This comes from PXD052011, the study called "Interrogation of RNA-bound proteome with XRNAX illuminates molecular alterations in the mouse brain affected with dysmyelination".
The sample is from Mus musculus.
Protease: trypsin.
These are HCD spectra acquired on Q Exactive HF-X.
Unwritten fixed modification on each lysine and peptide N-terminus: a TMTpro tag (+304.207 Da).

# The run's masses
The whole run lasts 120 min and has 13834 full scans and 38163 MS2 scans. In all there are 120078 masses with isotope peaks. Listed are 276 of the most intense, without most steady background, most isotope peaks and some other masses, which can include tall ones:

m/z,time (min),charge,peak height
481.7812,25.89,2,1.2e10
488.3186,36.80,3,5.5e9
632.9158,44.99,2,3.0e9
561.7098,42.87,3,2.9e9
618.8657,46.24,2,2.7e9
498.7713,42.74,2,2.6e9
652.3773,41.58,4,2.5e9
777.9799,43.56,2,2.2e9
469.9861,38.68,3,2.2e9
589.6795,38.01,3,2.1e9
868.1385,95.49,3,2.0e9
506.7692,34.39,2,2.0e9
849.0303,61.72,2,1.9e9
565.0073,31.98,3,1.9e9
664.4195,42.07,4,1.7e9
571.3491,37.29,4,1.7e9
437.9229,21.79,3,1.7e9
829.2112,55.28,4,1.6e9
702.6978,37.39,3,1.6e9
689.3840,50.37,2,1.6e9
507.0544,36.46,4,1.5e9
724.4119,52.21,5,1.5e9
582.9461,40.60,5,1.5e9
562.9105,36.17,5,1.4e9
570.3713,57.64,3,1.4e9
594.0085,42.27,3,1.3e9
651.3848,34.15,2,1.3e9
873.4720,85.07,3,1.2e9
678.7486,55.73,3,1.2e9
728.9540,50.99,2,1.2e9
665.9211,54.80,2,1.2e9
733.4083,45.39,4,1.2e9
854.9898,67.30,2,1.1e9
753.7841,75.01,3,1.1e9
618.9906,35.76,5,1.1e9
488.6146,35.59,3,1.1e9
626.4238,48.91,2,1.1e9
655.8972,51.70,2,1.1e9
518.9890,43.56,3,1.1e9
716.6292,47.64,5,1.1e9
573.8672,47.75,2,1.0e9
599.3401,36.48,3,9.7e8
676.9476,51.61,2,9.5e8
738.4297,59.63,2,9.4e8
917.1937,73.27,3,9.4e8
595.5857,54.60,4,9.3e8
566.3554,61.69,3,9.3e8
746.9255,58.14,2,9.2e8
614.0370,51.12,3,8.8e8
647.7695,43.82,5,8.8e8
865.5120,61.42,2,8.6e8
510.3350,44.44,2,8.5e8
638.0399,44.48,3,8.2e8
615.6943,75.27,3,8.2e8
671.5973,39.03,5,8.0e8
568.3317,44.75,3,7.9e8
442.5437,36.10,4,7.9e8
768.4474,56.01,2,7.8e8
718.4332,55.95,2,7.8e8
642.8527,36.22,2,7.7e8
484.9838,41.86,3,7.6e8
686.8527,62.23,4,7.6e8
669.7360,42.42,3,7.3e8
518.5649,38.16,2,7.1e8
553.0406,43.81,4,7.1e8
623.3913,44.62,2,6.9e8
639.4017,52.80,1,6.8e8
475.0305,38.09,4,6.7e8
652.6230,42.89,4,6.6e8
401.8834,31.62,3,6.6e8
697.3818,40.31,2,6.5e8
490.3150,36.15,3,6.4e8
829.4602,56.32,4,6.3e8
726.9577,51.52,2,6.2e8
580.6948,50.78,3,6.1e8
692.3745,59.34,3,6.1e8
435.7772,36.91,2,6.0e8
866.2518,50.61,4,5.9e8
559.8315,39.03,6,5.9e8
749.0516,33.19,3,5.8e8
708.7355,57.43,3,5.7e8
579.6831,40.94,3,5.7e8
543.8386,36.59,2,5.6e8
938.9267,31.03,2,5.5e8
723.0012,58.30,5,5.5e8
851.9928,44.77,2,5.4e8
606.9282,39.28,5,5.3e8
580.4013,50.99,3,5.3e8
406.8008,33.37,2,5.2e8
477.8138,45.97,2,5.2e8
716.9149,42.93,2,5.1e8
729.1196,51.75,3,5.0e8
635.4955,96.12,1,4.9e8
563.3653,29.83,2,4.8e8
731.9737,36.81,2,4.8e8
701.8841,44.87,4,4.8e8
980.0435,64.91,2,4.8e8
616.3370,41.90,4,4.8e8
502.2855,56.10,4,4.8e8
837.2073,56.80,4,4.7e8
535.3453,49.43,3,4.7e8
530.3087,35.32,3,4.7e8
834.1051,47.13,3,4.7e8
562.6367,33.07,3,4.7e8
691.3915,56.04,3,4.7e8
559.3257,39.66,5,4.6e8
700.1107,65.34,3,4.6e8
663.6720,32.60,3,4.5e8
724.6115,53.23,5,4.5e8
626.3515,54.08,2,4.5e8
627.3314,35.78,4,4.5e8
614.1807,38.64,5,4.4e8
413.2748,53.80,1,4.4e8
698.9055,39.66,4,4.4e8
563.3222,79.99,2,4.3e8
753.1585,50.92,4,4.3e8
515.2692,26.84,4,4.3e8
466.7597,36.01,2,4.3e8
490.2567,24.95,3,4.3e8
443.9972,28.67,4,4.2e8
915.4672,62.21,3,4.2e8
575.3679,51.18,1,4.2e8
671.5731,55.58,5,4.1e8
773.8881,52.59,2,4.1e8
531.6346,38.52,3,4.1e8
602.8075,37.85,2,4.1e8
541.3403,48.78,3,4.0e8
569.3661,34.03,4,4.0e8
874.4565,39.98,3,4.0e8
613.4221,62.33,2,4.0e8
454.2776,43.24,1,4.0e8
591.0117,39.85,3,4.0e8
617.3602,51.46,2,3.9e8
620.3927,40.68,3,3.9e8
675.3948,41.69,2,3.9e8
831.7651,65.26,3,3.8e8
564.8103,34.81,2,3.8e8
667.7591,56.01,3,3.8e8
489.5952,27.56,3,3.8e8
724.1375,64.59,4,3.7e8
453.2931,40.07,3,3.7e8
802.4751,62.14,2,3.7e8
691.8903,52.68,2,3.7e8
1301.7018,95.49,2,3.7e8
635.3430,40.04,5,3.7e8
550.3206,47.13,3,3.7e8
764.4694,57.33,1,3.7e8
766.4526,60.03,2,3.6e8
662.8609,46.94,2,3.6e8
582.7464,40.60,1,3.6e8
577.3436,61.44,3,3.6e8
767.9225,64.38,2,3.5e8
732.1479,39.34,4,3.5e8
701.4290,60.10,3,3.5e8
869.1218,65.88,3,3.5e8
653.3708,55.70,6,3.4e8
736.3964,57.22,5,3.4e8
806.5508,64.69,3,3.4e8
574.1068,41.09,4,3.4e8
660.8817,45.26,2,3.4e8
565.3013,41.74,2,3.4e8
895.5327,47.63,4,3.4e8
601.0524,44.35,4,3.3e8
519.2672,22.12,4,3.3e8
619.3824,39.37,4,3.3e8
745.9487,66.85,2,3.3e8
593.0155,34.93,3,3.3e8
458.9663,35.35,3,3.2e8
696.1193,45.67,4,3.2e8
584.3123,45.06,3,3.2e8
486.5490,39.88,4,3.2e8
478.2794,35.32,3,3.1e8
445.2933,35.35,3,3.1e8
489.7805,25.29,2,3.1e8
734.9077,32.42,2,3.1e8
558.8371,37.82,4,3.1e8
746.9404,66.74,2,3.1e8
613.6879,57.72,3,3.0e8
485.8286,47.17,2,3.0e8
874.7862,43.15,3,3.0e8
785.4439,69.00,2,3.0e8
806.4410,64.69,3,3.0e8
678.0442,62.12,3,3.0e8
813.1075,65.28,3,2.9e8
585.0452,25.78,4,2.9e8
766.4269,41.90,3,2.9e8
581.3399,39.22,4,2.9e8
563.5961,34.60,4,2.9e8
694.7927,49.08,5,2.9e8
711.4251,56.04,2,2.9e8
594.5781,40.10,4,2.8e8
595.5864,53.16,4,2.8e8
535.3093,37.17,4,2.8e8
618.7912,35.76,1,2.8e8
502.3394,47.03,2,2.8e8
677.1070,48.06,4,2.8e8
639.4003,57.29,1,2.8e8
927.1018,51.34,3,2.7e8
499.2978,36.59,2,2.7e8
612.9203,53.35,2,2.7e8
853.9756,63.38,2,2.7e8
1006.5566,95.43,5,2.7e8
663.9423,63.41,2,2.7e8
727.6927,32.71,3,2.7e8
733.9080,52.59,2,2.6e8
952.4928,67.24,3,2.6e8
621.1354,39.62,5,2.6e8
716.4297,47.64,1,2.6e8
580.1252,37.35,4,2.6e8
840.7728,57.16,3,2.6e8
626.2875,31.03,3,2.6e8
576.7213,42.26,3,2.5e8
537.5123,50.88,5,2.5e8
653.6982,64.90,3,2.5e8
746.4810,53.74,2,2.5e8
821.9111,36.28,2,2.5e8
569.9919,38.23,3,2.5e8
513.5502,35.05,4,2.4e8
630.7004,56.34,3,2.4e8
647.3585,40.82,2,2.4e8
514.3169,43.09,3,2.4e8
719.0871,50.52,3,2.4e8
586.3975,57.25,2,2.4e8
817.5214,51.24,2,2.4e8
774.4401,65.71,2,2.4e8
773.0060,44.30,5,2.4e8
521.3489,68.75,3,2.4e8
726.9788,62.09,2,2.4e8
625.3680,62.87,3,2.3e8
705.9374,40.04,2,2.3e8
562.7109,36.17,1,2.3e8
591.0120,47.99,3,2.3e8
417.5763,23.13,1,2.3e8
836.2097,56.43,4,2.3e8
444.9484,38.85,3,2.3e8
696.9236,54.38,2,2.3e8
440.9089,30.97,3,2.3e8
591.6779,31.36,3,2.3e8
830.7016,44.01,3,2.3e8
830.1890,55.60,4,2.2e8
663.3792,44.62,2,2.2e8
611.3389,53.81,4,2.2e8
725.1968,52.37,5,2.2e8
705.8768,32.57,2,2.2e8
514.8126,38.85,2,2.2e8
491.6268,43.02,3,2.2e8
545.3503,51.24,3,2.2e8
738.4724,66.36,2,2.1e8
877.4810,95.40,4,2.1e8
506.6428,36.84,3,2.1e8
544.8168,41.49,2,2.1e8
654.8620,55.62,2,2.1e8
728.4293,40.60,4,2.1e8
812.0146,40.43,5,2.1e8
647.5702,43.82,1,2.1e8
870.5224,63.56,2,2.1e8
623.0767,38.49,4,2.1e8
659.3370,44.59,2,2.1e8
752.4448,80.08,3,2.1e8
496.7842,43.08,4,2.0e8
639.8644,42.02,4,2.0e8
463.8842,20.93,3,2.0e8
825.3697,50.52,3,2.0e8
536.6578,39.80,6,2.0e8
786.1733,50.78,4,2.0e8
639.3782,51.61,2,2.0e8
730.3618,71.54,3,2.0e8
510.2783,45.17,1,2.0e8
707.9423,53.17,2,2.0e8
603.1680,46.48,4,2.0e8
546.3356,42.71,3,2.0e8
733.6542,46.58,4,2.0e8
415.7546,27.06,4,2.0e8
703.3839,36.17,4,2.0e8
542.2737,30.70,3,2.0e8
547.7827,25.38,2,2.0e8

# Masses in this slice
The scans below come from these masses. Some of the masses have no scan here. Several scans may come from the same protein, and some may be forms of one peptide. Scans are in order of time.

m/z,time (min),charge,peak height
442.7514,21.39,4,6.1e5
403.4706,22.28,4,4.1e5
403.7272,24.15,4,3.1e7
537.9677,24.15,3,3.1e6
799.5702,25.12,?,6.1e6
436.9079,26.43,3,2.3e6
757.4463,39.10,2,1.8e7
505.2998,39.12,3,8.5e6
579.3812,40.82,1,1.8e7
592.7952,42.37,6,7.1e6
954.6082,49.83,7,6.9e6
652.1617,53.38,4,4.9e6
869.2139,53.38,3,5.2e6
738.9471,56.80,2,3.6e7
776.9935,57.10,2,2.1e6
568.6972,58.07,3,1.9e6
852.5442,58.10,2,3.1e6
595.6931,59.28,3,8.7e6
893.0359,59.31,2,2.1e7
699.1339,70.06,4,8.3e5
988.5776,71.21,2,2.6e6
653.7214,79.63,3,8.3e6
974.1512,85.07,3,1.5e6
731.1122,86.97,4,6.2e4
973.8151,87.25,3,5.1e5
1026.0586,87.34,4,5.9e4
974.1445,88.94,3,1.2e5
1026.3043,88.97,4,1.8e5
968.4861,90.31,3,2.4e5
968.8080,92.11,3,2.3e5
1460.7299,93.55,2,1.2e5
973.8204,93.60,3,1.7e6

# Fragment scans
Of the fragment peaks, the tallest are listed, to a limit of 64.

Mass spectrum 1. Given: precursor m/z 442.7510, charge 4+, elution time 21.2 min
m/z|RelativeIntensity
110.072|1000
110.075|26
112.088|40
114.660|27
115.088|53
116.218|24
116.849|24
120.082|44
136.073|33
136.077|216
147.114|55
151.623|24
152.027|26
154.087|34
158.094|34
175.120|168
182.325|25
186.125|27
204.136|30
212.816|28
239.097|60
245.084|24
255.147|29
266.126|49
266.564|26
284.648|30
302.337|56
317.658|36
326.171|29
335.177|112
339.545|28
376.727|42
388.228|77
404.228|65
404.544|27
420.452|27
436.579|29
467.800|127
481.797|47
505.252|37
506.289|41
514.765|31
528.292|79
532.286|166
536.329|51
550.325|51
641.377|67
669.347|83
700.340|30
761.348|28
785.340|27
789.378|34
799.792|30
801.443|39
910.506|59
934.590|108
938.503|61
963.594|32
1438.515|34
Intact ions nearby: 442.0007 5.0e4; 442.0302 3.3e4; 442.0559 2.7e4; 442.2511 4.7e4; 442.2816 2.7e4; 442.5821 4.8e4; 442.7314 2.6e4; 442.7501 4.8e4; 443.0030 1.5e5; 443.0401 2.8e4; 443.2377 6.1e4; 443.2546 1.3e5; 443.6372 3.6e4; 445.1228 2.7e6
Marked peaks: y1 +R at 175.12; y3 +TQ at 404.23; y4 +Q at 532.29; y5 +H at 669.35; y5^2+ at 335.18; b4^2+ at 376.73; b6^2+ +PL at 481.80; b7^2+ +H at 550.33; y1-NH3 at 158.09; y5-H2O^2+ at 326.17; y6-NH3 at 789.38; internal-HQ at 266.13; imm. H at 110.07; imm. R-NH3 at 112.09; imm. Y at 136.08
Peptide: RYAGPLHHQTQR
Estimated confidence: 0.99
Alternatives: n/a

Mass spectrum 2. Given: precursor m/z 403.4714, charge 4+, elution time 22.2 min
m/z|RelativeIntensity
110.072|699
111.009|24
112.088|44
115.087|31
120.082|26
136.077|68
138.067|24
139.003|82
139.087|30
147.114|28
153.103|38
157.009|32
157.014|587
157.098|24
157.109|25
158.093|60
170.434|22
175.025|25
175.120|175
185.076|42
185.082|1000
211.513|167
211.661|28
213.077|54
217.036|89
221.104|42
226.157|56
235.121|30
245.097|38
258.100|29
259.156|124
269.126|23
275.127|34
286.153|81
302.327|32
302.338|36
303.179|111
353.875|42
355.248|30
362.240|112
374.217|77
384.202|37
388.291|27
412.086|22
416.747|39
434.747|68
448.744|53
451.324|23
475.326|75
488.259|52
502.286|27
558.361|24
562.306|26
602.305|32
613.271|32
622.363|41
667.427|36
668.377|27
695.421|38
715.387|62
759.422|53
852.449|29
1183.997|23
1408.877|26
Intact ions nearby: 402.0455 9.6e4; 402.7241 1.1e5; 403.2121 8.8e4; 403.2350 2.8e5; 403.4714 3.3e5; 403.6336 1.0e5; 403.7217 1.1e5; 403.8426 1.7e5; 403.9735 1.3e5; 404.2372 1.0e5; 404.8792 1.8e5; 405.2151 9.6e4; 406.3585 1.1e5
Marked peaks: y1 +R at 175.12; y2 +Q at 303.18; y3 +A at 374.22; y4 +N at 488.26; y5 +N at 602.31; y6 +L at 715.39; y7 +H at 852.45; b1 +G at 362.24; b2 +L at 475.33; b3 +M(+15.99) at 622.36; b4 +H at 759.42; b5^2+ +H at 448.74; b7^2+ +LN at 562.31; y1-H2O at 157.11; y1-NH3 at 158.09; y2-NH3 at 286.15; b3-CH4SO at 558.36; b4-CH4SO at 695.42; imm. H at 110.07; imm. R-NH3 at 112.09
Peptide: GLM(+15.99)HHLNNAQR
Estimated confidence: 0.99
Alternatives: n/a

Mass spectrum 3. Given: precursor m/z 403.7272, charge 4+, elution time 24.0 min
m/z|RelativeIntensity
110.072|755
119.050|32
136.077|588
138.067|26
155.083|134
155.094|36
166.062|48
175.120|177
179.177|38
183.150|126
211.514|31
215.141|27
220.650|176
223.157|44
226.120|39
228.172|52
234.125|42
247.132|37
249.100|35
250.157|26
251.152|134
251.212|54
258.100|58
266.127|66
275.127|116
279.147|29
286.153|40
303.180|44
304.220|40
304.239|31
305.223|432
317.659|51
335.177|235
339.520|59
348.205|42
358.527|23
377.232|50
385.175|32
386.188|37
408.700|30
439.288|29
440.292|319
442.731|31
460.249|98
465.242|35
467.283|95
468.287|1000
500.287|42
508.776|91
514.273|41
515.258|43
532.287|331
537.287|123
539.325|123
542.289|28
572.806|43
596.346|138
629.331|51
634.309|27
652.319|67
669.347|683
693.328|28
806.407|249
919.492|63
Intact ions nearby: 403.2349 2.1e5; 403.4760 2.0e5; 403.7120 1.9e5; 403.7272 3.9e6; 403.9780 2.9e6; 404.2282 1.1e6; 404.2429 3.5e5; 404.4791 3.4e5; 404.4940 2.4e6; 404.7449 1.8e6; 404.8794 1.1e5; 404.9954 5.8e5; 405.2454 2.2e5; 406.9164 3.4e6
Relative to scan 1, the neutral mass is about 156.10 Da lighter. Shared peaks include scan 1's y1, y4, y5 and y5^2+.
Marked peaks: y1 +R at 175.12; y2 +Q at 303.18; y4 +QT at 532.29; y5 +H at 669.35; y5^2+ at 335.18; y6 +H at 806.41; y7 +L at 919.49; y7^2+ at 460.25; y8^2+ +P at 508.78; y8^3+ at 339.52; y9^2+ +G at 537.29; y9^3+ at 358.53; y10^2+ +A at 572.81; b3 +YAG at 596.35; y2-NH3 at 286.15; y4-H2O at 514.27; y4-NH3 at 515.26; y5-NH3 at 652.32; internal-GP at 155.08; internal-LH-CO at 223.16; internal-AGP at 226.12; internal-HH-CO at 247.13; internal-LH at 251.15; internal-HQ at 266.13; internal-HH at 275.13; internal-PLH at 348.21; imm. H at 110.07; imm. Y at 136.08
Peptide: YAGPLHHQTQR
Estimated confidence: 0.99
Alternatives: n/a

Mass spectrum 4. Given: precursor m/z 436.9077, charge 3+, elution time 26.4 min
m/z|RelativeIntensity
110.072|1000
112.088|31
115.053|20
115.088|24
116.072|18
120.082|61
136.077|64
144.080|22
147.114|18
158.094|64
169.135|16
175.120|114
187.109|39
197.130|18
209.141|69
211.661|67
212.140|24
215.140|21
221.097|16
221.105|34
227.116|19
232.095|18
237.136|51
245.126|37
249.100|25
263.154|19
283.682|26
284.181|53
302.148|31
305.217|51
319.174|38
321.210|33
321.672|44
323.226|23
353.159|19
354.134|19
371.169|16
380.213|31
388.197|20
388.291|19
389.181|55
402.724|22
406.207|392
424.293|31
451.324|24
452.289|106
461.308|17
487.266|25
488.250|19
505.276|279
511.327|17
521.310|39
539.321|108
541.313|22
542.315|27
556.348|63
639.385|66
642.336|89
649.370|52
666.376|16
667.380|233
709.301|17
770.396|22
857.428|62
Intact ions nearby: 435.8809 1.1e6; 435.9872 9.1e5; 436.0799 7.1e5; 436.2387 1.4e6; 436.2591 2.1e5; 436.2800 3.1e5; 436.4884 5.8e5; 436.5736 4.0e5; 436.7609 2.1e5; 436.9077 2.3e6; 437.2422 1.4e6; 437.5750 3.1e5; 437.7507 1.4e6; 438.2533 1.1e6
Marked peaks: y1 +R at 175.12; y3 +GS at 319.17; y4 +S at 406.21; y5 +V at 505.28; y6 +H at 642.34; y6^2+ at 321.67; y7 +Q at 770.40; y8 +S at 857.43; b1 +F at 452.29; b2 +S at 539.32; b3 +Q at 667.38; b4^2+ +H at 402.72; y1-NH3 at 158.09; y2-NH3 at 245.13; y3-NH3 at 302.15; y4-H2O at 388.20; y4-NH3 at 389.18; y5-H2O at 487.27; y5-NH3 at 488.25; b2-H2O at 521.31; b3-H2O at 649.37; a1 at 424.29; a2 at 511.33; a3 at 639.39; internal-VS at 187.11; internal-HV-CO at 209.14; internal-SGS at 232.10; internal-HV at 237.14; internal-SQH at 353.16; imm. H at 110.07; imm. R-NH3 at 112.09; imm. F at 120.08; tag ion at 305.22
Peptide: FSQHVSGSR
Estimated confidence: 0.99
Alternatives: n/a

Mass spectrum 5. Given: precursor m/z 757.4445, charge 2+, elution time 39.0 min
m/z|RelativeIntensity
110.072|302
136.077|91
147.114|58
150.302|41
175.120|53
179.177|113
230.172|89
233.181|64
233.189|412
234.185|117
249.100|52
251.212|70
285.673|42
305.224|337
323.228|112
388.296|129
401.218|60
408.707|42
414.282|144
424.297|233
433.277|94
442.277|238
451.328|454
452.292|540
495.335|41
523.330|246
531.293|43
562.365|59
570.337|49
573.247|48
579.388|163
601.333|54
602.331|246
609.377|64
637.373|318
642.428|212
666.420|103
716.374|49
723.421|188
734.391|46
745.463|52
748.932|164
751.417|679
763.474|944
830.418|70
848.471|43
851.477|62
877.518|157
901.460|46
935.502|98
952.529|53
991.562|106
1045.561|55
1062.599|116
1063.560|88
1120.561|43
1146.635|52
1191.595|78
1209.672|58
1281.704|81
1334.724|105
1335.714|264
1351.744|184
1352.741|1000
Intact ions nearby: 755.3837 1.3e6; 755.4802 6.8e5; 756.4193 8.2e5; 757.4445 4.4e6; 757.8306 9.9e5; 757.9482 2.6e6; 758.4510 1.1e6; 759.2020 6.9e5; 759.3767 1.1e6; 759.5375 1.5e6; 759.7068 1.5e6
Marked peaks: y1 +K at 451.33; y2 +Q at 579.39; y3 +S at 666.42; y4 +P at 763.47; y5 +N at 877.52; y6 +N at 991.56; y7 +A at 1062.60; b1 +F at 452.29; b2 +A at 523.33; b3 +N at 637.37; b4 +N at 751.42; b5 +P at 848.47; b6 +S at 935.50; b7 +Q at 1063.56; y2-NH3 at 562.37; y4-H2O at 745.46; b4-NH3 at 734.39; b7-H2O at 1045.56; a1 at 424.30; a2 at 495.34; a3 at 609.38; a4 at 723.42; precursor-NH3^2+ at 748.93
Peptide: FANNPSQK
Estimated confidence: 0.99
Alternatives: n/a

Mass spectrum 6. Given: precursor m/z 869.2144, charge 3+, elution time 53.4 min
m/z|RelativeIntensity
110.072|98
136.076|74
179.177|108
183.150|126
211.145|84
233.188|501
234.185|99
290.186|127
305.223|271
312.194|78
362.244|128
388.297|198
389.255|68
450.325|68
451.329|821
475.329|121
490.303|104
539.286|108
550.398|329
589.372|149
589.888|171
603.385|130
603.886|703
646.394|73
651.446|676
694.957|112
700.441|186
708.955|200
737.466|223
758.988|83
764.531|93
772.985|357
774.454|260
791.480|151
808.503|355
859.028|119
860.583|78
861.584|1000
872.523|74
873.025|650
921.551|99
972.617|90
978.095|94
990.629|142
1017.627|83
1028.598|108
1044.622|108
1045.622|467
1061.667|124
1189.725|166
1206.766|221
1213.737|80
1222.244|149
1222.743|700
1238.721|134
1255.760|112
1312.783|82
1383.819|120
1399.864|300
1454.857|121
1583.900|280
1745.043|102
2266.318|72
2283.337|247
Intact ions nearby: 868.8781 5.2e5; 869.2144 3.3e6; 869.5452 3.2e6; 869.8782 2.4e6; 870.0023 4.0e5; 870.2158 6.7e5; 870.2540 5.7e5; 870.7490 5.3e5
Marked peaks: y1 +K at 451.33; y2 +V at 550.40; y3 +T at 651.45; y4 +I at 764.53; y5 +P at 861.58; y6 +E at 990.63; y7 +A at 1061.67; y9 +GA at 1189.73; y11 +PL at 1399.86; y11^2+ at 700.44; b1 +G at 362.24; b2 +L at 475.33; b3 +N at 589.37; b4 +G at 646.39; b5 +Q at 774.45; b6 +K at 1206.77; b6^2+ at 603.89; b8^2+ +PL at 708.96; b9^2+ +G at 737.47; b10^2+ +A at 772.99; b11^2+ +A at 808.50; b12 +E at 1745.04; b12^2+ at 873.03; b13^2+ +P at 921.55; b14^2+ +I at 978.10; y6-H2O at 972.62; internal-PL-CO at 183.15; internal-PL at 211.15; internal-PIT at 312.19; internal-PLGAAE at 539.29
Peptide: GLNGQKPLGAAEPITVK
Estimated confidence: 0.99
Alternatives: n/a

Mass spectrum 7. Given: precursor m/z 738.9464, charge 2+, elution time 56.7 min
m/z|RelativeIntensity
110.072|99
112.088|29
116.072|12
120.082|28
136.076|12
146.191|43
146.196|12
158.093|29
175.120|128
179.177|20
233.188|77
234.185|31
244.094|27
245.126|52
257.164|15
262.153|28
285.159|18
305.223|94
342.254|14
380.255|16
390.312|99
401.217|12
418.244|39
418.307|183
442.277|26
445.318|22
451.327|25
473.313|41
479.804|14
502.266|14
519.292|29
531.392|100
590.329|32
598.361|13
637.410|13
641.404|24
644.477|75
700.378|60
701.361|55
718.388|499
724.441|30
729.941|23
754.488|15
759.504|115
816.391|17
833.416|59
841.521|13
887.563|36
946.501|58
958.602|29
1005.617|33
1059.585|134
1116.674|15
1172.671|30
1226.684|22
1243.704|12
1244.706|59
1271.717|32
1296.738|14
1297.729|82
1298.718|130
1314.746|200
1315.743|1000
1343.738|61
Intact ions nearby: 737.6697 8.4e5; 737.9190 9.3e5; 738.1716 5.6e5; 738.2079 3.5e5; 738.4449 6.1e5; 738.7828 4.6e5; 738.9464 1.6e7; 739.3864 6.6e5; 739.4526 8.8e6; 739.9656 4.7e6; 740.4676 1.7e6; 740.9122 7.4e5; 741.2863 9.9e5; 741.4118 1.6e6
Marked peaks: y1 +R at 175.12; y2 +S at 262.15; y4 +GV at 418.24; y5 +T at 519.29; y6 +A at 590.33; y7 +Q at 718.39; y8 +D at 833.42; y9 +L at 946.50; y10 +L at 1059.59; b3 +ILL at 644.48; b4 +D at 759.50; b5 +Q at 887.56; b6 +A at 958.60; b8 +TG at 1116.67; y1-NH3 at 158.09; y2-NH3 at 245.13; y4-NH3 at 401.22; y5-NH3 at 502.27; y7-H2O at 700.38; y7-NH3 at 701.36; y8-NH3 at 816.39; precursor-H2O^2+ at 729.94; imm. R-NH3 at 112.09
Peptide: ILLDQATGVSR
Estimated confidence: 0.99
Alternatives: n/a

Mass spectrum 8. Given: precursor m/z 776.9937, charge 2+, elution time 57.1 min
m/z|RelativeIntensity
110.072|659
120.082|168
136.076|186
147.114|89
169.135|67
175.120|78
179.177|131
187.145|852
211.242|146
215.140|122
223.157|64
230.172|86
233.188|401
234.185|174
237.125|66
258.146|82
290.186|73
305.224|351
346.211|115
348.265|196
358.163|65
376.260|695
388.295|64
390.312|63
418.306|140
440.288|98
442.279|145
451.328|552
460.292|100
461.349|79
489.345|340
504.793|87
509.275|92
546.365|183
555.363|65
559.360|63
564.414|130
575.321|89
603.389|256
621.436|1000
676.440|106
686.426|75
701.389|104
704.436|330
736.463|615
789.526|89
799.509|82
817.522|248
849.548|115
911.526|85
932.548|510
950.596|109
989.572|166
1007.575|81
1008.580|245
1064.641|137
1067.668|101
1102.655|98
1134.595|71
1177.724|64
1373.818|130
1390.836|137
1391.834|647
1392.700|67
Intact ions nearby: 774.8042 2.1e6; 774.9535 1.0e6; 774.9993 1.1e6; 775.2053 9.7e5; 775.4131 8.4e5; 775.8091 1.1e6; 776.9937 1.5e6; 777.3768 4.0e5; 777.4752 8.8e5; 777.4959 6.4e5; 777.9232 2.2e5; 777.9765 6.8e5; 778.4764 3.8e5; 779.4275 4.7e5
Marked peaks: y1 +K at 451.33; y2 +L at 564.41; y3 +G at 621.44; y4 +N(+0.98) at 736.46; y5 +L at 849.55; y6 +T at 950.60; y7 +N at 1064.64; y8 +I at 1177.72; b1 +A at 376.26; b2 +I at 489.35; b3 +N at 603.39; b4 +T at 704.44; b5 +L at 817.52; b6 +N(+0.98) at 932.55; b7 +G at 989.57; b8 +L at 1102.66; b4-H2O at 686.43; b5-H2O at 799.51; a1 at 348.27; a2 at 461.35; a4 at 676.44; a5 at 789.53
Peptide: AINTLN(+0.98)GLK
Estimated confidence: 0.99
Alternatives: n/a

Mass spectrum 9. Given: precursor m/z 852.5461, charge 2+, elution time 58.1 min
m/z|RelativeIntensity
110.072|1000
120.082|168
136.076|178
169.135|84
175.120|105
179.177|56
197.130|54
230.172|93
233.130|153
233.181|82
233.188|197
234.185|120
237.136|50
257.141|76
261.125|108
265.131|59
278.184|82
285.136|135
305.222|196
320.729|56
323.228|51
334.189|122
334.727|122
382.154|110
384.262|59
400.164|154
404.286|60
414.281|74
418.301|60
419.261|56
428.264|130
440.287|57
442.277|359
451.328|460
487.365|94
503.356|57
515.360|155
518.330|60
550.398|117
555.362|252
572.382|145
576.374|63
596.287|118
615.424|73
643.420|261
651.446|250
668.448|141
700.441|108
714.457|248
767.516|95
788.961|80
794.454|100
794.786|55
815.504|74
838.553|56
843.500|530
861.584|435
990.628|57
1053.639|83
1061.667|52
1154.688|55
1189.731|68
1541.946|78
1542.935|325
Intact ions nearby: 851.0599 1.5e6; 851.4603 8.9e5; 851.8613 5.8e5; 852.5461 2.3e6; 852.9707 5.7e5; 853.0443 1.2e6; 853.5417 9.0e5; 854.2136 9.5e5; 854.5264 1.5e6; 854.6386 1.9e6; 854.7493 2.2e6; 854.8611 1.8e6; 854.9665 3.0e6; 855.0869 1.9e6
Relative to scan 6, this peptide measures about 901.54 Da lighter. Shared peaks include scan 6's y1, y2, y3, y5, y6, y7 and y9. Moved by the same mass: scan 6's b12 to 843.50 (b6 here).
Marked peaks: y1 +K at 451.33; y2 +V at 550.40; y3 +T at 651.45; y5 +PI at 861.58; y6 +E at 990.63; y7 +A at 1061.67; y9 +GA at 1189.73; b2 +PL at 515.36; b3 +G at 572.38; b4 +A at 643.42; b5 +A at 714.46; b6 +E at 843.50; b8 +PI at 1053.64; b9 +T at 1154.69; a2 at 487.37; a4 at 615.42; a6 at 815.50
Peptide: PLGAAEPITVK
Estimated confidence: 0.99
Alternatives: n/a

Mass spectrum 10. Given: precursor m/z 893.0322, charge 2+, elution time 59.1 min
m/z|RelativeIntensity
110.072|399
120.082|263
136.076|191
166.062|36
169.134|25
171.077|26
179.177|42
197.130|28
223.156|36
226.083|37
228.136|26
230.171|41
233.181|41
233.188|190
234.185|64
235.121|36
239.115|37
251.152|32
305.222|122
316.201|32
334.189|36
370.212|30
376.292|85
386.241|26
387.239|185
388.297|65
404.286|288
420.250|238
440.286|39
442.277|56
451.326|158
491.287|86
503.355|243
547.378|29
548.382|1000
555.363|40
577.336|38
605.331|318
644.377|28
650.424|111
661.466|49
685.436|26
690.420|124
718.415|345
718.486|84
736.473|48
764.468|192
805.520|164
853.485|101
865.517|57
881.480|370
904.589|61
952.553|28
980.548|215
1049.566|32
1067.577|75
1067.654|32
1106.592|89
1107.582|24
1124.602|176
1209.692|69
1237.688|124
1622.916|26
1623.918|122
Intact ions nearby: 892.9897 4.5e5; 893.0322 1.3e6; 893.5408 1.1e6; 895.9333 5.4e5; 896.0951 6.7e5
Marked peaks: y1 +K at 451.33; y2 +P at 548.38; y3 +L at 661.47; y4 +G at 718.49; y5 +S at 805.52; y6 +V at 904.59; y7 +Y at 1067.65; b1 +D at 420.25; b2 +A at 491.29; b3 +N at 605.33; b4 +L at 718.42; b5 +Y at 881.48; b6 +V at 980.55; b7 +S at 1067.58; b8 +G at 1124.60; b9 +L at 1237.69; b7-H2O at 1049.57; b8-H2O at 1106.59; b8-NH3 at 1107.58; a3 at 577.34; a4 at 690.42; a5 at 853.49; a6 at 952.55; a9 at 1209.69; internal-NL at 228.14; imm. Y at 136.08
Peptide: DANLYVSGLPK
Estimated confidence: 0.99
Alternatives: n/a

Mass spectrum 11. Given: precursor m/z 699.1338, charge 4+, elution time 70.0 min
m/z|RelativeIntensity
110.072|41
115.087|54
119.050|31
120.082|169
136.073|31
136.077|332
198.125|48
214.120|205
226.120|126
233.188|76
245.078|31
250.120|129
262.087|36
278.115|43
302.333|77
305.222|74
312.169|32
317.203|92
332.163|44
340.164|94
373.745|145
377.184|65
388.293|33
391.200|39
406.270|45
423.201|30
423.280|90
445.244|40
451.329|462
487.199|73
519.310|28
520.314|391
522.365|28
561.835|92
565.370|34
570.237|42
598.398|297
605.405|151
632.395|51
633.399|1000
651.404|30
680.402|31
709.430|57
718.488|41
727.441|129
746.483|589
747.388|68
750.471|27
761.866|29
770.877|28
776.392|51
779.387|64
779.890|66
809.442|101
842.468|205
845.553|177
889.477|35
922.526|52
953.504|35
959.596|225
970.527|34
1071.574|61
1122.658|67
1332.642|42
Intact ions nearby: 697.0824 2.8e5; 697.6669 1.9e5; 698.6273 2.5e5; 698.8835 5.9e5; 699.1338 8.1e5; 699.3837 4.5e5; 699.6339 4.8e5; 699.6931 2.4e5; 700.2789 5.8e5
Marked peaks: y1 +K at 451.33; y2 +F at 598.40; y3 +E at 727.44; y4 +D at 842.47; y5 +Q at 970.53; y6 +T at 1071.57; y8 +NM(+15.99) at 1332.64; y10^2+ +PQ at 779.39; b1 +T at 406.27; b2 +N at 520.31; b3 +L at 633.40; b4 +I at 746.48; b5 +V at 845.55; b6 +N at 959.60; b7 +Y at 1122.66; y3-H2O at 709.43; y5-NH3 at 953.50; y10-CH4SO^2+ at 747.39; y10-NH3^2+ at 770.88; a3 at 605.41; a4 at 718.49; internal-PQ-CO at 198.13; internal-VN at 214.12; internal-PQ at 226.12; internal-DE at 245.08; internal-NY-CO at 250.12; internal-NM(+15.99) at 262.09; internal-NY at 278.12; internal-PQN at 340.16; internal-VNY at 377.18; internal-NYL at 391.20; internal-PQNM(+15.99) at 487.20; imm. F at 120.08; imm. Y at 136.08; y10^2+ isotope at 779.89
Peptide: TNLIVNYLPQNM(+15.99)TQDEFK via the M+1 peak
Estimated confidence: 0.85
Alternatives: TNLIVNYLP(+15.99)QNMTQDEFK via the M+1 peak (0.10)
Positional isomers that this scan does not fully resolve.

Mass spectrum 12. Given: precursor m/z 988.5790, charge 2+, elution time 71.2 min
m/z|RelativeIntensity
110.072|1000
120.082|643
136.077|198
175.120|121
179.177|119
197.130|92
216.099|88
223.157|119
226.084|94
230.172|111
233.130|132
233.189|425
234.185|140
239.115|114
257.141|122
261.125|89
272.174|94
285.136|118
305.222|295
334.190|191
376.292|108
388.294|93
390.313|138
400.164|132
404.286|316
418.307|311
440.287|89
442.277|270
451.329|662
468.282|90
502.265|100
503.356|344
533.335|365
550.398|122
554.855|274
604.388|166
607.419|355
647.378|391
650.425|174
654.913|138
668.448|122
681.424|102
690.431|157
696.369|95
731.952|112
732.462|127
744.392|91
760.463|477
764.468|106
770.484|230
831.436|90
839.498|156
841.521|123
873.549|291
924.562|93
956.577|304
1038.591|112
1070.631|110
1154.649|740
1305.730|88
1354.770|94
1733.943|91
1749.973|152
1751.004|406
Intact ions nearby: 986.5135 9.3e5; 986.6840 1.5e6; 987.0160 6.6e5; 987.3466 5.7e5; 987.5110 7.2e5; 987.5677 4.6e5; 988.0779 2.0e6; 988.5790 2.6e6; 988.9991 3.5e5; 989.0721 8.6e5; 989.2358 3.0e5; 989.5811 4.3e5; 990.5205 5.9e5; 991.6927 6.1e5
Marked peaks: y1 +K at 451.33; y2 +V at 550.40; y3 +G at 607.42; y4 +Y at 770.48; y5 +A at 841.52; b1 +L at 418.31; b2 +D at 533.34; b3 +N at 647.38; b4 +L at 760.46; b5 +L at 873.55; y6-CH4SO at 924.56; b7-CH4SO at 1070.63; a1 at 390.31; imm. Y at 136.08; tag ion at 305.22
Peptide: LDNLLNM(+15.99)AYGVK via the M+1 peak
Estimated confidence: 0.98
Alternatives: n/a

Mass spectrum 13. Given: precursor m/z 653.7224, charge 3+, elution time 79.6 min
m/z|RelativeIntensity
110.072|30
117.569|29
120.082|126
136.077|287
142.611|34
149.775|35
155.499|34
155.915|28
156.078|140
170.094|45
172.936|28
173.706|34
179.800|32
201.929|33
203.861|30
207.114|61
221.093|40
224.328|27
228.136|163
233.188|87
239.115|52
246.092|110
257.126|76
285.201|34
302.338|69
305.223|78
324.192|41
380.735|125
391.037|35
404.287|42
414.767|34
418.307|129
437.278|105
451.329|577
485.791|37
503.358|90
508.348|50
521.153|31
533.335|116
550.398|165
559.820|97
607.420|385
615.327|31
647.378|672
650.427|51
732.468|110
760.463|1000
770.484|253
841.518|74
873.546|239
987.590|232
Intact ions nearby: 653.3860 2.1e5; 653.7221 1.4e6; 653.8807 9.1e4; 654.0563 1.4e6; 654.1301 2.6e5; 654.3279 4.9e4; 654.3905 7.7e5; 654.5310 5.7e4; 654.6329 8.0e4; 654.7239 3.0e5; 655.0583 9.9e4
Marked peaks: y1 +K at 451.33; y2 +V at 550.40; y3 +G at 607.42; y4 +Y at 770.48; y5 +A at 841.52; b1 +L at 418.31; b2 +D at 533.34; b3 +N at 647.38; b4 +L at 760.46; b5 +L at 873.55; b6 +N at 987.59; a4 at 732.47; internal-YG at 221.09; internal-NL at 228.14; internal-NM at 246.09; imm. Y at 136.08
Peptide: LDNLLNMAYGVK
Estimated confidence: 0.99
Alternatives: n/a

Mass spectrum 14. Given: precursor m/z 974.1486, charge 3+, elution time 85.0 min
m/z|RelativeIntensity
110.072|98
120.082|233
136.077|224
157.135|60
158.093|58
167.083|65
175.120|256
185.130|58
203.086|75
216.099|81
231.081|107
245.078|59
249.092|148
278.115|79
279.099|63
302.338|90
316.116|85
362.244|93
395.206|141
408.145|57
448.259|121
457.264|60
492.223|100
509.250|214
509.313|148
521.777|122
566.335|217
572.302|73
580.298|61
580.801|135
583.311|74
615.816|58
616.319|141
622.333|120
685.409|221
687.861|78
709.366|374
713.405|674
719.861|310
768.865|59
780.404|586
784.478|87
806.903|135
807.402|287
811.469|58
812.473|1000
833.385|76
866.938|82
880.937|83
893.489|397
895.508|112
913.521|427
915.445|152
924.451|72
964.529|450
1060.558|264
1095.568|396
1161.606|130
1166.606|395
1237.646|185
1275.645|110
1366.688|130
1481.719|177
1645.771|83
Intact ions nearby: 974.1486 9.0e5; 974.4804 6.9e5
Marked peaks: y1 +R at 175.12; y3 +GY at 395.21; y4 +N at 509.25; y5 +L at 622.33; y6 +S at 709.37; y7 +A at 780.40; y8 +I at 893.49; y9 +A at 964.53; y10 +M at 1095.57; y11 +A at 1166.61; y12 +A at 1237.65; y13 +E at 1366.69; y14 +D at 1481.72; b2 +GF at 509.31; b3 +G at 566.34; b4 +F at 713.41; b5 +V at 812.47; b6 +T at 913.52; b7 +M(+15.99) at 1060.56; b8 +T at 1161.61; b9 +N at 1275.65; y1-NH3 at 158.09; y4-NH3 at 492.22; b6-H2O at 895.51; a4 at 685.41; a5 at 784.48; internal-AI-CO at 157.14; internal-AI at 185.13; internal-AM at 203.09; internal-TN at 216.10; internal-TM(+15.99)-H2O at 231.08; internal-DE at 245.08; internal-TM(+15.99) at 249.09; internal-NY at 278.12; internal-YD at 279.10; internal-DEA at 316.12; internal-YDE at 408.15; imm. F at 120.08; imm. Y at 136.08
Peptide: GFGFVTM(+15.99)TNYDEAAMAIASLNGYR via the M+1 peak
Estimated confidence: 0.99
Alternatives: n/a

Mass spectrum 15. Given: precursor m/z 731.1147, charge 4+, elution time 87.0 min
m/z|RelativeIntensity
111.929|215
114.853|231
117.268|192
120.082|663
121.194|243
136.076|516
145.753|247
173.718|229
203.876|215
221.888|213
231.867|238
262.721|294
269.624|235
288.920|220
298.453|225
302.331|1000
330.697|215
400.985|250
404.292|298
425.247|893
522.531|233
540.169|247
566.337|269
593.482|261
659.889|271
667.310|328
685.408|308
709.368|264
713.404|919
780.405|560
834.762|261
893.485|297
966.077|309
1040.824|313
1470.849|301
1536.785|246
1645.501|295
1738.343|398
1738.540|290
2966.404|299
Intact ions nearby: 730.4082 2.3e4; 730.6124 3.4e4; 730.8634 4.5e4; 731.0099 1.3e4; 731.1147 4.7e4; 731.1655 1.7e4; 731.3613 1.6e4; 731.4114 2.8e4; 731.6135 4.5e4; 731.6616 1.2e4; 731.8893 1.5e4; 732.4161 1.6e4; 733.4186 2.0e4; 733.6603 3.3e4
Marked peaks: y6 at 709.37; y7 +A at 780.41; y8 +I at 893.49; b3 +GFG at 566.34; b4 +F at 713.40; a4 at 685.41; imm. F at 120.08; imm. Y at 136.08
Peptide: GFGFVTMTNYDEAAM(+15.99)AIASLNGYR via the M+2 peak
Estimated confidence: 0.35
Alternatives: GFGFVTM(+15.99)TNYDEAAMAIASLNGYR via the M+2 peak (0.25)
Positional isomers that this scan does not fully resolve.

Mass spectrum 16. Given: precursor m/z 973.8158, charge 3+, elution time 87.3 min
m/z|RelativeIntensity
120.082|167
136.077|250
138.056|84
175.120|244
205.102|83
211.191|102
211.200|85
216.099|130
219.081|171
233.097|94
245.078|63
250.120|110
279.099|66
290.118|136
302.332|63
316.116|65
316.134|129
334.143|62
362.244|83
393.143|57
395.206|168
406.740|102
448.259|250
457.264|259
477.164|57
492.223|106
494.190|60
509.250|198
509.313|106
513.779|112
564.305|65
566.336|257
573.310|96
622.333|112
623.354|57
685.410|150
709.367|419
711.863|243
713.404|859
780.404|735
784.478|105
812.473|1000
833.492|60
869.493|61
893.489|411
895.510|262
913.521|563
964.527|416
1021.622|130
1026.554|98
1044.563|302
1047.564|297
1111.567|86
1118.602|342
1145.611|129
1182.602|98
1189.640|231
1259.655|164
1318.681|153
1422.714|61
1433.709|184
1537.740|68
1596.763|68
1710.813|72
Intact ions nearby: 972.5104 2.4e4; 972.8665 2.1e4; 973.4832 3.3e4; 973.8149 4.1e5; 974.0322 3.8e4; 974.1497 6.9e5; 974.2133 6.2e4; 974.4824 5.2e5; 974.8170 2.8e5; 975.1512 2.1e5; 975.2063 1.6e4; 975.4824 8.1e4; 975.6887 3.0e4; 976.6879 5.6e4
Marked peaks: y1 +R at 175.12; y3 +GY at 395.21; y4 +N at 509.25; y5 +L at 622.33; y6 +S at 709.37; y7 +A at 780.40; y8 +I at 893.49; y9 +A at 964.53; y10 +M(+15.99) at 1111.57; y11 +A at 1182.60; b1 +G at 362.24; b2 +F at 509.31; b3 +G at 566.34; b4 +F at 713.40; b5 +V at 812.47; b6 +T at 913.52; b7 +M at 1044.56; b8 +T at 1145.61; b9 +N at 1259.66; b10 +Y at 1422.71; b11 +D at 1537.74; y4-NH3 at 492.22; y10-CH4SO at 1047.56; y11-CH4SO at 1118.60; y12-CH4SO at 1189.64; y13-CH4SO at 1318.68; y14-CH4SO at 1433.71; y16-CH4SO at 1710.81; b6-H2O at 895.51; b7-H2O at 1026.55; a5 at 784.48; internal-TM-CO at 205.10; internal-TN at 216.10; internal-AM(+15.99) at 219.08; internal-TM at 233.10; internal-DE at 245.08; internal-YD at 279.10; internal-AAM(+15.99) at 290.12; internal-DEA at 316.12; internal-TMT-H2O at 316.13; internal-TMT at 334.14; internal-NYD at 393.14; internal-TNYD at 494.19; imm. F at 120.08; imm. Y at 136.08
Peptide: GFGFVTMTNYDEAAM(+15.99)AIASLNGYR
Estimated confidence: 0.99
Alternatives: n/a

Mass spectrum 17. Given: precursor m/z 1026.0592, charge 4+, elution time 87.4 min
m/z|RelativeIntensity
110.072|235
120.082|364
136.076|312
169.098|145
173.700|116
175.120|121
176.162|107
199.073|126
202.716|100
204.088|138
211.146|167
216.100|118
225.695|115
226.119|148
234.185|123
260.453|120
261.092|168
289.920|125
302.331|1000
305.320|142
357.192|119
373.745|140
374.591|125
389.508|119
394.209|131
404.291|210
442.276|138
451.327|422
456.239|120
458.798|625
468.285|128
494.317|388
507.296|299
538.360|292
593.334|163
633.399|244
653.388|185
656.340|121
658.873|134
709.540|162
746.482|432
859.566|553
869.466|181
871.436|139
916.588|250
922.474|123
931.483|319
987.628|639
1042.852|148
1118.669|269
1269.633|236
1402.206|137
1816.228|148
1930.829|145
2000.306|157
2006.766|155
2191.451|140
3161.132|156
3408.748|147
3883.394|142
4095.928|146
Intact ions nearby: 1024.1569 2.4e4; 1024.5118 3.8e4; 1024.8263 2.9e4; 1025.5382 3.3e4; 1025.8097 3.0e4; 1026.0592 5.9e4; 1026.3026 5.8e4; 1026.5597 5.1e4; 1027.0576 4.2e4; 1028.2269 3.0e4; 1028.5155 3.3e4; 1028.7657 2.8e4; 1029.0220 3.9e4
Marked peaks: y1 +K at 451.33; y2 +S at 538.36; y3 +D at 653.39; y5 +TD at 869.47; y10 at 1269.63; y16^2+ at 931.48; b1 +V at 404.29; b3 +TQ at 633.40; b4 +I at 746.48; b5 +L at 859.57; b6 +G at 916.59; b7 +A at 987.63; b8 +M at 1118.67; internal-GPA at 226.12; internal-PAGPAL at 507.30; internal-PN(+0.98)GPLL at 593.33
Peptide: VTQILGAMESQVGGGPAGPALPN(+0.98)GPLLGTNGATDDSK via the M+1 peak
Estimated confidence: 0.65
Alternatives: VTQILGAMESQVGGGPAGPALPNGPLLGTNGATDDSK via the M+2 peak (0.20)
A deamidated peptide is hard to tell from a heavier isotope of the unmodified one.

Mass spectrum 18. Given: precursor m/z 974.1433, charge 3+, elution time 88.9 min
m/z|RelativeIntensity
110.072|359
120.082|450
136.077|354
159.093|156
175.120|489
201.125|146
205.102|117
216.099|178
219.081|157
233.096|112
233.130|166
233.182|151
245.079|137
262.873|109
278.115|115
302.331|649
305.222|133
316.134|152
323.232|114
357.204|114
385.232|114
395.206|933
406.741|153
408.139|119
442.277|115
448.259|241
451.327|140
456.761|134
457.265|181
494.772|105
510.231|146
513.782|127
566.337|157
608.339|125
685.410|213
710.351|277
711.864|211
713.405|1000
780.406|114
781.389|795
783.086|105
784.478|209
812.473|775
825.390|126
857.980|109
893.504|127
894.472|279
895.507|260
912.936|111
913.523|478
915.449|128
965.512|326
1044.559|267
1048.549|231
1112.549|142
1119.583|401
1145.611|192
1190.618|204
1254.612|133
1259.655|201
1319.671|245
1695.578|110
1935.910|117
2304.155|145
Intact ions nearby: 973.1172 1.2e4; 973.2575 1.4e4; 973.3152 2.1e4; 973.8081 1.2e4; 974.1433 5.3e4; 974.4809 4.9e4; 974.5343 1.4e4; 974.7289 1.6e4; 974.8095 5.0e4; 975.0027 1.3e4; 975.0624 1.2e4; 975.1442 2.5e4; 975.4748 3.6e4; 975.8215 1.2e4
Against scan 16, this peptide measures about 0.98 Da heavier. Recurring here: that scan's b4, b5, b6, b7, b8, b9, y1 and y3. Shifted by that mass: scan 16's y4 to 510.23, y6 to 710.35, y7 to 781.39, y8 to 894.47, y9 to 965.51.
Marked peaks: y1 +R at 175.12; y3 +GY at 395.21; y4 +N(+0.98) at 510.23; y6 +SL at 710.35; y7 +A at 781.39; y8 +I at 894.47; y9 +A at 965.51; y10 +M(+15.99) at 1112.55; y12 +AA at 1254.61; b3 +GFG at 566.34; b4 +F at 713.41; b5 +V at 812.47; b6 +T at 913.52; b7 +M at 1044.56; b8 +T at 1145.61; b9 +N at 1259.66; y10-CH4SO at 1048.55; y11-CH4SO at 1119.58; y12-CH4SO at 1190.62; y13-CH4SO at 1319.67; b6-H2O at 895.51; a5 at 784.48; internal-VT at 201.13; internal-TM-CO at 205.10; internal-TN at 216.10; internal-AM(+15.99) at 219.08; internal-TM at 233.10; internal-DE at 245.08; internal-NY at 278.12; imm. F at 120.08; imm. Y at 136.08
Peptide: GFGFVTMTNYDEAAM(+15.99)AIASLN(+0.98)GYR
Estimated confidence: 0.99
Alternatives: n/a

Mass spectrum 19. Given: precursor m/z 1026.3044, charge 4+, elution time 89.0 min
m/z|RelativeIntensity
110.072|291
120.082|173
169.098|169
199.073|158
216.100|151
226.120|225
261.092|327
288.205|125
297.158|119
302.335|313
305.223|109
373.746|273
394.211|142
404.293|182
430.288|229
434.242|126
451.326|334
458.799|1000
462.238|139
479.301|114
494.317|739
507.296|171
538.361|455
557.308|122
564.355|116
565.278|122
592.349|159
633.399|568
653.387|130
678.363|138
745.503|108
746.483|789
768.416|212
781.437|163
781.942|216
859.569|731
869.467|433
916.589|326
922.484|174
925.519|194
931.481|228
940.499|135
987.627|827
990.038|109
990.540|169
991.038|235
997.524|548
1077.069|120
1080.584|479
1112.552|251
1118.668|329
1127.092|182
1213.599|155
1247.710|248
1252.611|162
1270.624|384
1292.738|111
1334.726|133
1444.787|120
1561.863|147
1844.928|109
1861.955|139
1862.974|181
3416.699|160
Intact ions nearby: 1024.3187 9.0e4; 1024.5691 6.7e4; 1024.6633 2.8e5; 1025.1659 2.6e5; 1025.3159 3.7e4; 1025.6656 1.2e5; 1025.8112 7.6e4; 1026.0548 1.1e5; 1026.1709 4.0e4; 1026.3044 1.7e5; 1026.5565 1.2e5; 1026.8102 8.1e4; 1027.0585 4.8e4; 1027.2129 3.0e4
Marked peaks: y1 +K at 451.33; y2 +S at 538.36; y3 +D at 653.39; y4 +D at 768.42; y5 +T at 869.47; y6 +A at 940.50; y7 +G at 997.52; y8 +N(+0.98) at 1112.55; y9 +T at 1213.60; y10 +G at 1270.62; y16 at 1861.96; y16^2+ at 931.48; b1 +V at 404.29; b3 +TQ at 633.40; b4 +I at 746.48; b5 +L at 859.57; b6 +G at 916.59; b7 +A at 987.63; b8 +M at 1118.67; b9 +E at 1247.71; b12 +SQV at 1561.86; y6-H2O at 922.48; y6-NH3^2+ at 462.24; y10-H2O at 1252.61; y16-NH3 at 1844.93; y21-H2O^2+ at 1127.09; b11-H2O at 1444.79; internal-PA at 169.10; internal-SQ at 216.10; internal-GPA at 226.12; internal-ME at 261.09; internal-AGPA at 297.16; internal-PAGPA at 394.21; internal-PAGPAL at 507.30; internal-PNGPLL at 592.35; y16 isotope at 1862.97
Peptide: VTQILGAMESQVGGGPAGPALPNGPLLGTN(+0.98)GATDDSK via the M+2 peak
Estimated confidence: 0.90
Alternatives: n/a

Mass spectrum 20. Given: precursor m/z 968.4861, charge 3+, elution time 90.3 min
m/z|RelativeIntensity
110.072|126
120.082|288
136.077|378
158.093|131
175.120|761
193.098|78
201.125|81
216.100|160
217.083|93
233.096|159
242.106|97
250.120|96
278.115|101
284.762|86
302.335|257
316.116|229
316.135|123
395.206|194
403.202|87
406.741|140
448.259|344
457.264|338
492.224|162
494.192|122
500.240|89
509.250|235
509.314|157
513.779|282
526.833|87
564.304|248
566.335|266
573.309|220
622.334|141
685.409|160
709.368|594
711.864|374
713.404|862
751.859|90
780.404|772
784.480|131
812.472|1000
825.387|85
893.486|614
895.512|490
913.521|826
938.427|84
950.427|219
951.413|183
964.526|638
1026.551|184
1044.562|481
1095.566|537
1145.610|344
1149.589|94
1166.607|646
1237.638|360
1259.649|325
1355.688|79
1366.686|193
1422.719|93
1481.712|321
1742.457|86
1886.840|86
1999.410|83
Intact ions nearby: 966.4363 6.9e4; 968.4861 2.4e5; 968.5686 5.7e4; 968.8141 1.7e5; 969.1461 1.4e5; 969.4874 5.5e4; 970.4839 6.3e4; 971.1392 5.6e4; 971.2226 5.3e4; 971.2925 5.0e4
Compared with scan 16, this peptide measures about 15.99 Da lighter. Shared peaks include that scan's y1, y3, y4, y5, y6, y7, y8 and y9. Moved by the same mass: scan 16's y10 to 1095.57, y11 to 1166.61.
Marked peaks: y1 +R at 175.12; y3 +GY at 395.21; y4 +N at 509.25; y5 +L at 622.33; y6 +S at 709.37; y7 +A at 780.40; y8 +I at 893.49; y9 +A at 964.53; y10 +M at 1095.57; y11 +A at 1166.61; y12 +A at 1237.64; y13 +E at 1366.69; y14 +D at 1481.71; b2 +GF at 509.31; b3 +G at 566.34; b4 +F at 713.40; b5 +V at 812.47; b6 +T at 913.52; b7 +M at 1044.56; b8 +T at 1145.61; b9 +N at 1259.65; b10 +Y at 1422.72; y1-NH3 at 158.09; y4-NH3 at 492.22; y11-NH3 at 1149.59; b6-H2O at 895.51; b7-H2O at 1026.55; a4 at 685.41; internal-VT at 201.13; internal-TN at 216.10; internal-TM at 233.10; internal-NY-CO at 250.12; internal-NY at 278.12; internal-DEA at 316.12; internal-TNYD at 494.19; imm. F at 120.08; imm. Y at 136.08
Peptide: GFGFVTMTNYDEAAMAIASLNGYR
Estimated confidence: 0.99
Alternatives: n/a

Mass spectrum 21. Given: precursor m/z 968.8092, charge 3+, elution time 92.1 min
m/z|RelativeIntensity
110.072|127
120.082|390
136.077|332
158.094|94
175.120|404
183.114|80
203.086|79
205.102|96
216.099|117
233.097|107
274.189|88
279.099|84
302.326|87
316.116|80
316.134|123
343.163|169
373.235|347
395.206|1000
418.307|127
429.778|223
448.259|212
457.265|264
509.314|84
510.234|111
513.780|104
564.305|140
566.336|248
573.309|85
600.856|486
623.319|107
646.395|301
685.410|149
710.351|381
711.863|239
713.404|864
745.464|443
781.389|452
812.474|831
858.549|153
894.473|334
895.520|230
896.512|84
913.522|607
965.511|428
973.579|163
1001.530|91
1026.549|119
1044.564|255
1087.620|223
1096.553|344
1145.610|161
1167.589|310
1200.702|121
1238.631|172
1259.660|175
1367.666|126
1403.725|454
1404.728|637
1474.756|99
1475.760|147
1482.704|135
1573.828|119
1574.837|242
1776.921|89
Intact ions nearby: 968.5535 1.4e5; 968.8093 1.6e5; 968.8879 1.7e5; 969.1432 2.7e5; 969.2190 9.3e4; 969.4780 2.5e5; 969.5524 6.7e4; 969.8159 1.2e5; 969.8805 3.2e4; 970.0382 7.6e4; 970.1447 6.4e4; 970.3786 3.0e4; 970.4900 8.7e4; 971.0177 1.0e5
Compared with scan 20, this peptide measures about 0.97 Da heavier. Shared peaks include that scan's b4, b5, b6, b7, b8, b9, y1 and y3. Moved by the same mass: scan 20's y6 to 710.35, y7 to 781.39, y8 to 894.47, y9 to 965.51, y10 to 1096.55.
Marked peaks: y1 +R at 175.12; y3 +GY at 395.21; y4 +N(+0.98) at 510.23; y5 +L at 623.32; y6 +S at 710.35; y7 +A at 781.39; y8 +I at 894.47; y9 +A at 965.51; y10 +M at 1096.55; y11 +A at 1167.59; y12 +A at 1238.63; y13 +E at 1367.67; y14 +D at 1482.70; b2 +GF at 509.31; b3 +G at 566.34; b4 +F at 713.40; b5 +V at 812.47; b6 +T at 913.52; b7 +M at 1044.56; b8 +T at 1145.61; b9 +N at 1259.66; y1-NH3 at 158.09; b7-H2O at 1026.55; internal-AM at 203.09; internal-TM-CO at 205.10; internal-TN at 216.10; internal-TM at 233.10; internal-YD at 279.10; internal-DEA at 316.12; imm. F at 120.08; imm. Y at 136.08
Peptide: GFGFVTMTNYDEAAMAIASLN(+0.98)GYR
Estimated confidence: 0.99
Alternatives: n/a

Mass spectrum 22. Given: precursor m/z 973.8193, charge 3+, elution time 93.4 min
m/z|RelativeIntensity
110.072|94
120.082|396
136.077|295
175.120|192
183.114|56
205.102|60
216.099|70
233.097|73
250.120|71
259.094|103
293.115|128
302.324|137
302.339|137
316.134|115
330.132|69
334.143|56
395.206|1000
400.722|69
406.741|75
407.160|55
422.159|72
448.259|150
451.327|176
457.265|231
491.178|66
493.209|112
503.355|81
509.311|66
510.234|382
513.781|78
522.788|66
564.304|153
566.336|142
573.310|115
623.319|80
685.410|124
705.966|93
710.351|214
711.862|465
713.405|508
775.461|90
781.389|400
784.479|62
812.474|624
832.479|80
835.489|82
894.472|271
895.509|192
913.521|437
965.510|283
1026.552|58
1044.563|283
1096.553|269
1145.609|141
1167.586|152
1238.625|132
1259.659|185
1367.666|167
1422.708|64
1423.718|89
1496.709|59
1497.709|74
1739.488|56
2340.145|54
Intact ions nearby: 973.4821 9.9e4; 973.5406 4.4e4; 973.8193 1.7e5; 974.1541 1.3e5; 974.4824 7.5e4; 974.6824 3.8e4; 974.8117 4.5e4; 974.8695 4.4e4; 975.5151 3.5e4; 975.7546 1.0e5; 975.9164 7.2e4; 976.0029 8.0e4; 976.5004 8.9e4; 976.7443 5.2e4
Same precursor as scan 16, but 6 min later. Recurring here: scan 16's b5, b6, b7, b8, b9, b10, y1 and y3.
Marked peaks: y1 +R at 175.12; y3 +GY at 395.21; y14 at 1497.71; b2 +GF at 509.31; b3 +G at 566.34; b4 +F at 713.41; b5 +V at 812.47; b6 +T at 913.52; b7 +M at 1044.56; b8 +T at 1145.61; b9 +N at 1259.66; b10 +Y at 1422.71; b6-H2O at 895.51; b7-H2O at 1026.55; a4 at 685.41; a5 at 784.48; internal-FG at 205.10; internal-TN at 216.10; internal-TM at 233.10; imm. F at 120.08; imm. Y at 136.08; b10 isotope at 1423.72
Peptide: GFGFVTMTNYDEAAM(+15.99)AIASLNGYR
Estimated confidence: 0.90
Alternatives: n/a

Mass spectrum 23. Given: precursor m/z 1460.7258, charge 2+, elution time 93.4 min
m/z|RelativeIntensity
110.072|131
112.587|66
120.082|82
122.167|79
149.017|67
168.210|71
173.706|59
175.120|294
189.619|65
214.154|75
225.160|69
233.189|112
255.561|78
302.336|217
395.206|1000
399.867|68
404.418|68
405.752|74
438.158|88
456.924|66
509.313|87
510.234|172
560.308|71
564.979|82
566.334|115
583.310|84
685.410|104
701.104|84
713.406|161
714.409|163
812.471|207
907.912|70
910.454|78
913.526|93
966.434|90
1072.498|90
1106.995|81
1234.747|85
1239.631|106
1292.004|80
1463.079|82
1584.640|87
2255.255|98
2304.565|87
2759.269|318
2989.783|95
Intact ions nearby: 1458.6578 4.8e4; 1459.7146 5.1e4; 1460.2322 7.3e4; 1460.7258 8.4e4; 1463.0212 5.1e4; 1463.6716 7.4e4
Same neutral mass as scan 18, in a different charge state, but 5 min later. A modification may sit on another residue here, which would move the fragments between the two sites. Recurring here: scan 18's b3, b4, b5, b6, y1, y3 and y4.
Marked peaks: y1 +R at 175.12; y3 +GY at 395.21; y4 +N(+0.98) at 510.23; b2 +GF at 509.31; b3 +G at 566.33; b4 +F at 713.41; b5 +V at 812.47; b6 +T at 913.53; a4 at 685.41; imm. F at 120.08
Peptide: GFGFVTM(+15.99)TNYDEAAMAIASLN(+0.98)GYR
Estimated confidence: 0.85
Alternatives: n/a

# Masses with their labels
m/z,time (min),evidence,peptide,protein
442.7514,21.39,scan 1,RYAGPLHHQTQR,Elavl3
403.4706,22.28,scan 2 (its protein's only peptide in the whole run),GLM(+15.99)HHLNNAQR,Mef2d (or a close relative) (rests on one peptide)
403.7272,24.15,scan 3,YAGPLHHQTQR,Elavl3
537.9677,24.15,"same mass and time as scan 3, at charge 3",YAGPLHHQTQR,Elavl3
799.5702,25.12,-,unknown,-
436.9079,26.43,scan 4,FSQHVSGSR,Madd
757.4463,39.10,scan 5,FANNPSQK,Elavl3 (or a close relative)
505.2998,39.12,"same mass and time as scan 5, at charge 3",FANNPSQK,Elavl3 (or a close relative)
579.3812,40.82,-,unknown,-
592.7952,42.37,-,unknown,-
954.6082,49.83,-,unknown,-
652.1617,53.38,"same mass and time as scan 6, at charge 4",GLNGQKPLGAAEPITVK,Elavl3
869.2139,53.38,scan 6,GLNGQKPLGAAEPITVK,Elavl3
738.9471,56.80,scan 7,ILLDQATGVSR,Elavl3
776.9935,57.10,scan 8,AINTLN(+0.98)GLK,Elavl3
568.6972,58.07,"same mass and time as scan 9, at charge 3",PLGAAEPITVK,Elavl3
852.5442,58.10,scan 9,PLGAAEPITVK,Elavl3
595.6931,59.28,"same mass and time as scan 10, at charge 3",DANLYVSGLPK,Elavl3 (or a close relative)
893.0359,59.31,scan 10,DANLYVSGLPK,Elavl3 (or a close relative)
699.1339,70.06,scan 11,TNLIVNYLPQNM(+15.99)TQDEFK via the M+1 peak (site uncertain),Elavl3
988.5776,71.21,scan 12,LDNLLNM(+15.99)AYGVK via the M+1 peak,Elavl3 (or a close relative)
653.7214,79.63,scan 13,LDNLLNMAYGVK,Elavl3 (or a close relative)
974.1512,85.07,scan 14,GFGFVTM(+15.99)TNYDEAAMAIASLNGYR via the M+1 peak,Elavl3 (or a close relative)
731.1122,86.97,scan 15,GFGFVTMTNYDEAAM(+15.99)AIASLNGYR via the M+2 peak (only a guess),"Elavl3 (or a close relative), if the peptide is right"
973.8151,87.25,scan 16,GFGFVTMTNYDEAAM(+15.99)AIASLNGYR,Elavl3 (or a close relative)
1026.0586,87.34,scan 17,VTQILGAMESQVGGGPAGPALPN(+0.98)GPLLGTNGATDDSK via the M+1 peak (uncertain),Elavl3
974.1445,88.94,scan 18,GFGFVTMTNYDEAAM(+15.99)AIASLN(+0.98)GYR,Elavl3 (or a close relative)
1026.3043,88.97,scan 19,VTQILGAMESQVGGGPAGPALPNGPLLGTN(+0.98)GATDDSK via the M+2 peak,Elavl3
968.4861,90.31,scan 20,GFGFVTMTNYDEAAMAIASLNGYR,Elavl3 (or a close relative)
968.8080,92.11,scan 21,GFGFVTMTNYDEAAMAIASLN(+0.98)GYR,Elavl3 (or a close relative)
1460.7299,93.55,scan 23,GFGFVTM(+15.99)TNYDEAAMAIASLN(+0.98)GYR,Elavl3 (or a close relative)
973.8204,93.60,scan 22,GFGFVTMTNYDEAAM(+15.99)AIASLNGYR,Elavl3 (or a close relative)

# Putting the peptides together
- Scans 1, 3, 5, 6, 7, 8, 9, 10, 11, 12, 13, 14, 16, 17, 18, 19, 20, 21, 22 and 23: 12 peptides of ELAV-like protein 3 (Elavl3, Q60900). These scans cover residues 2-56, 96-104, 124-134, 156-166, 185-209, 225-236, 239-250 and 326-349 of its 367 residues. 4 of the peptides could also come from a close relative. Scan 15 may belong here too.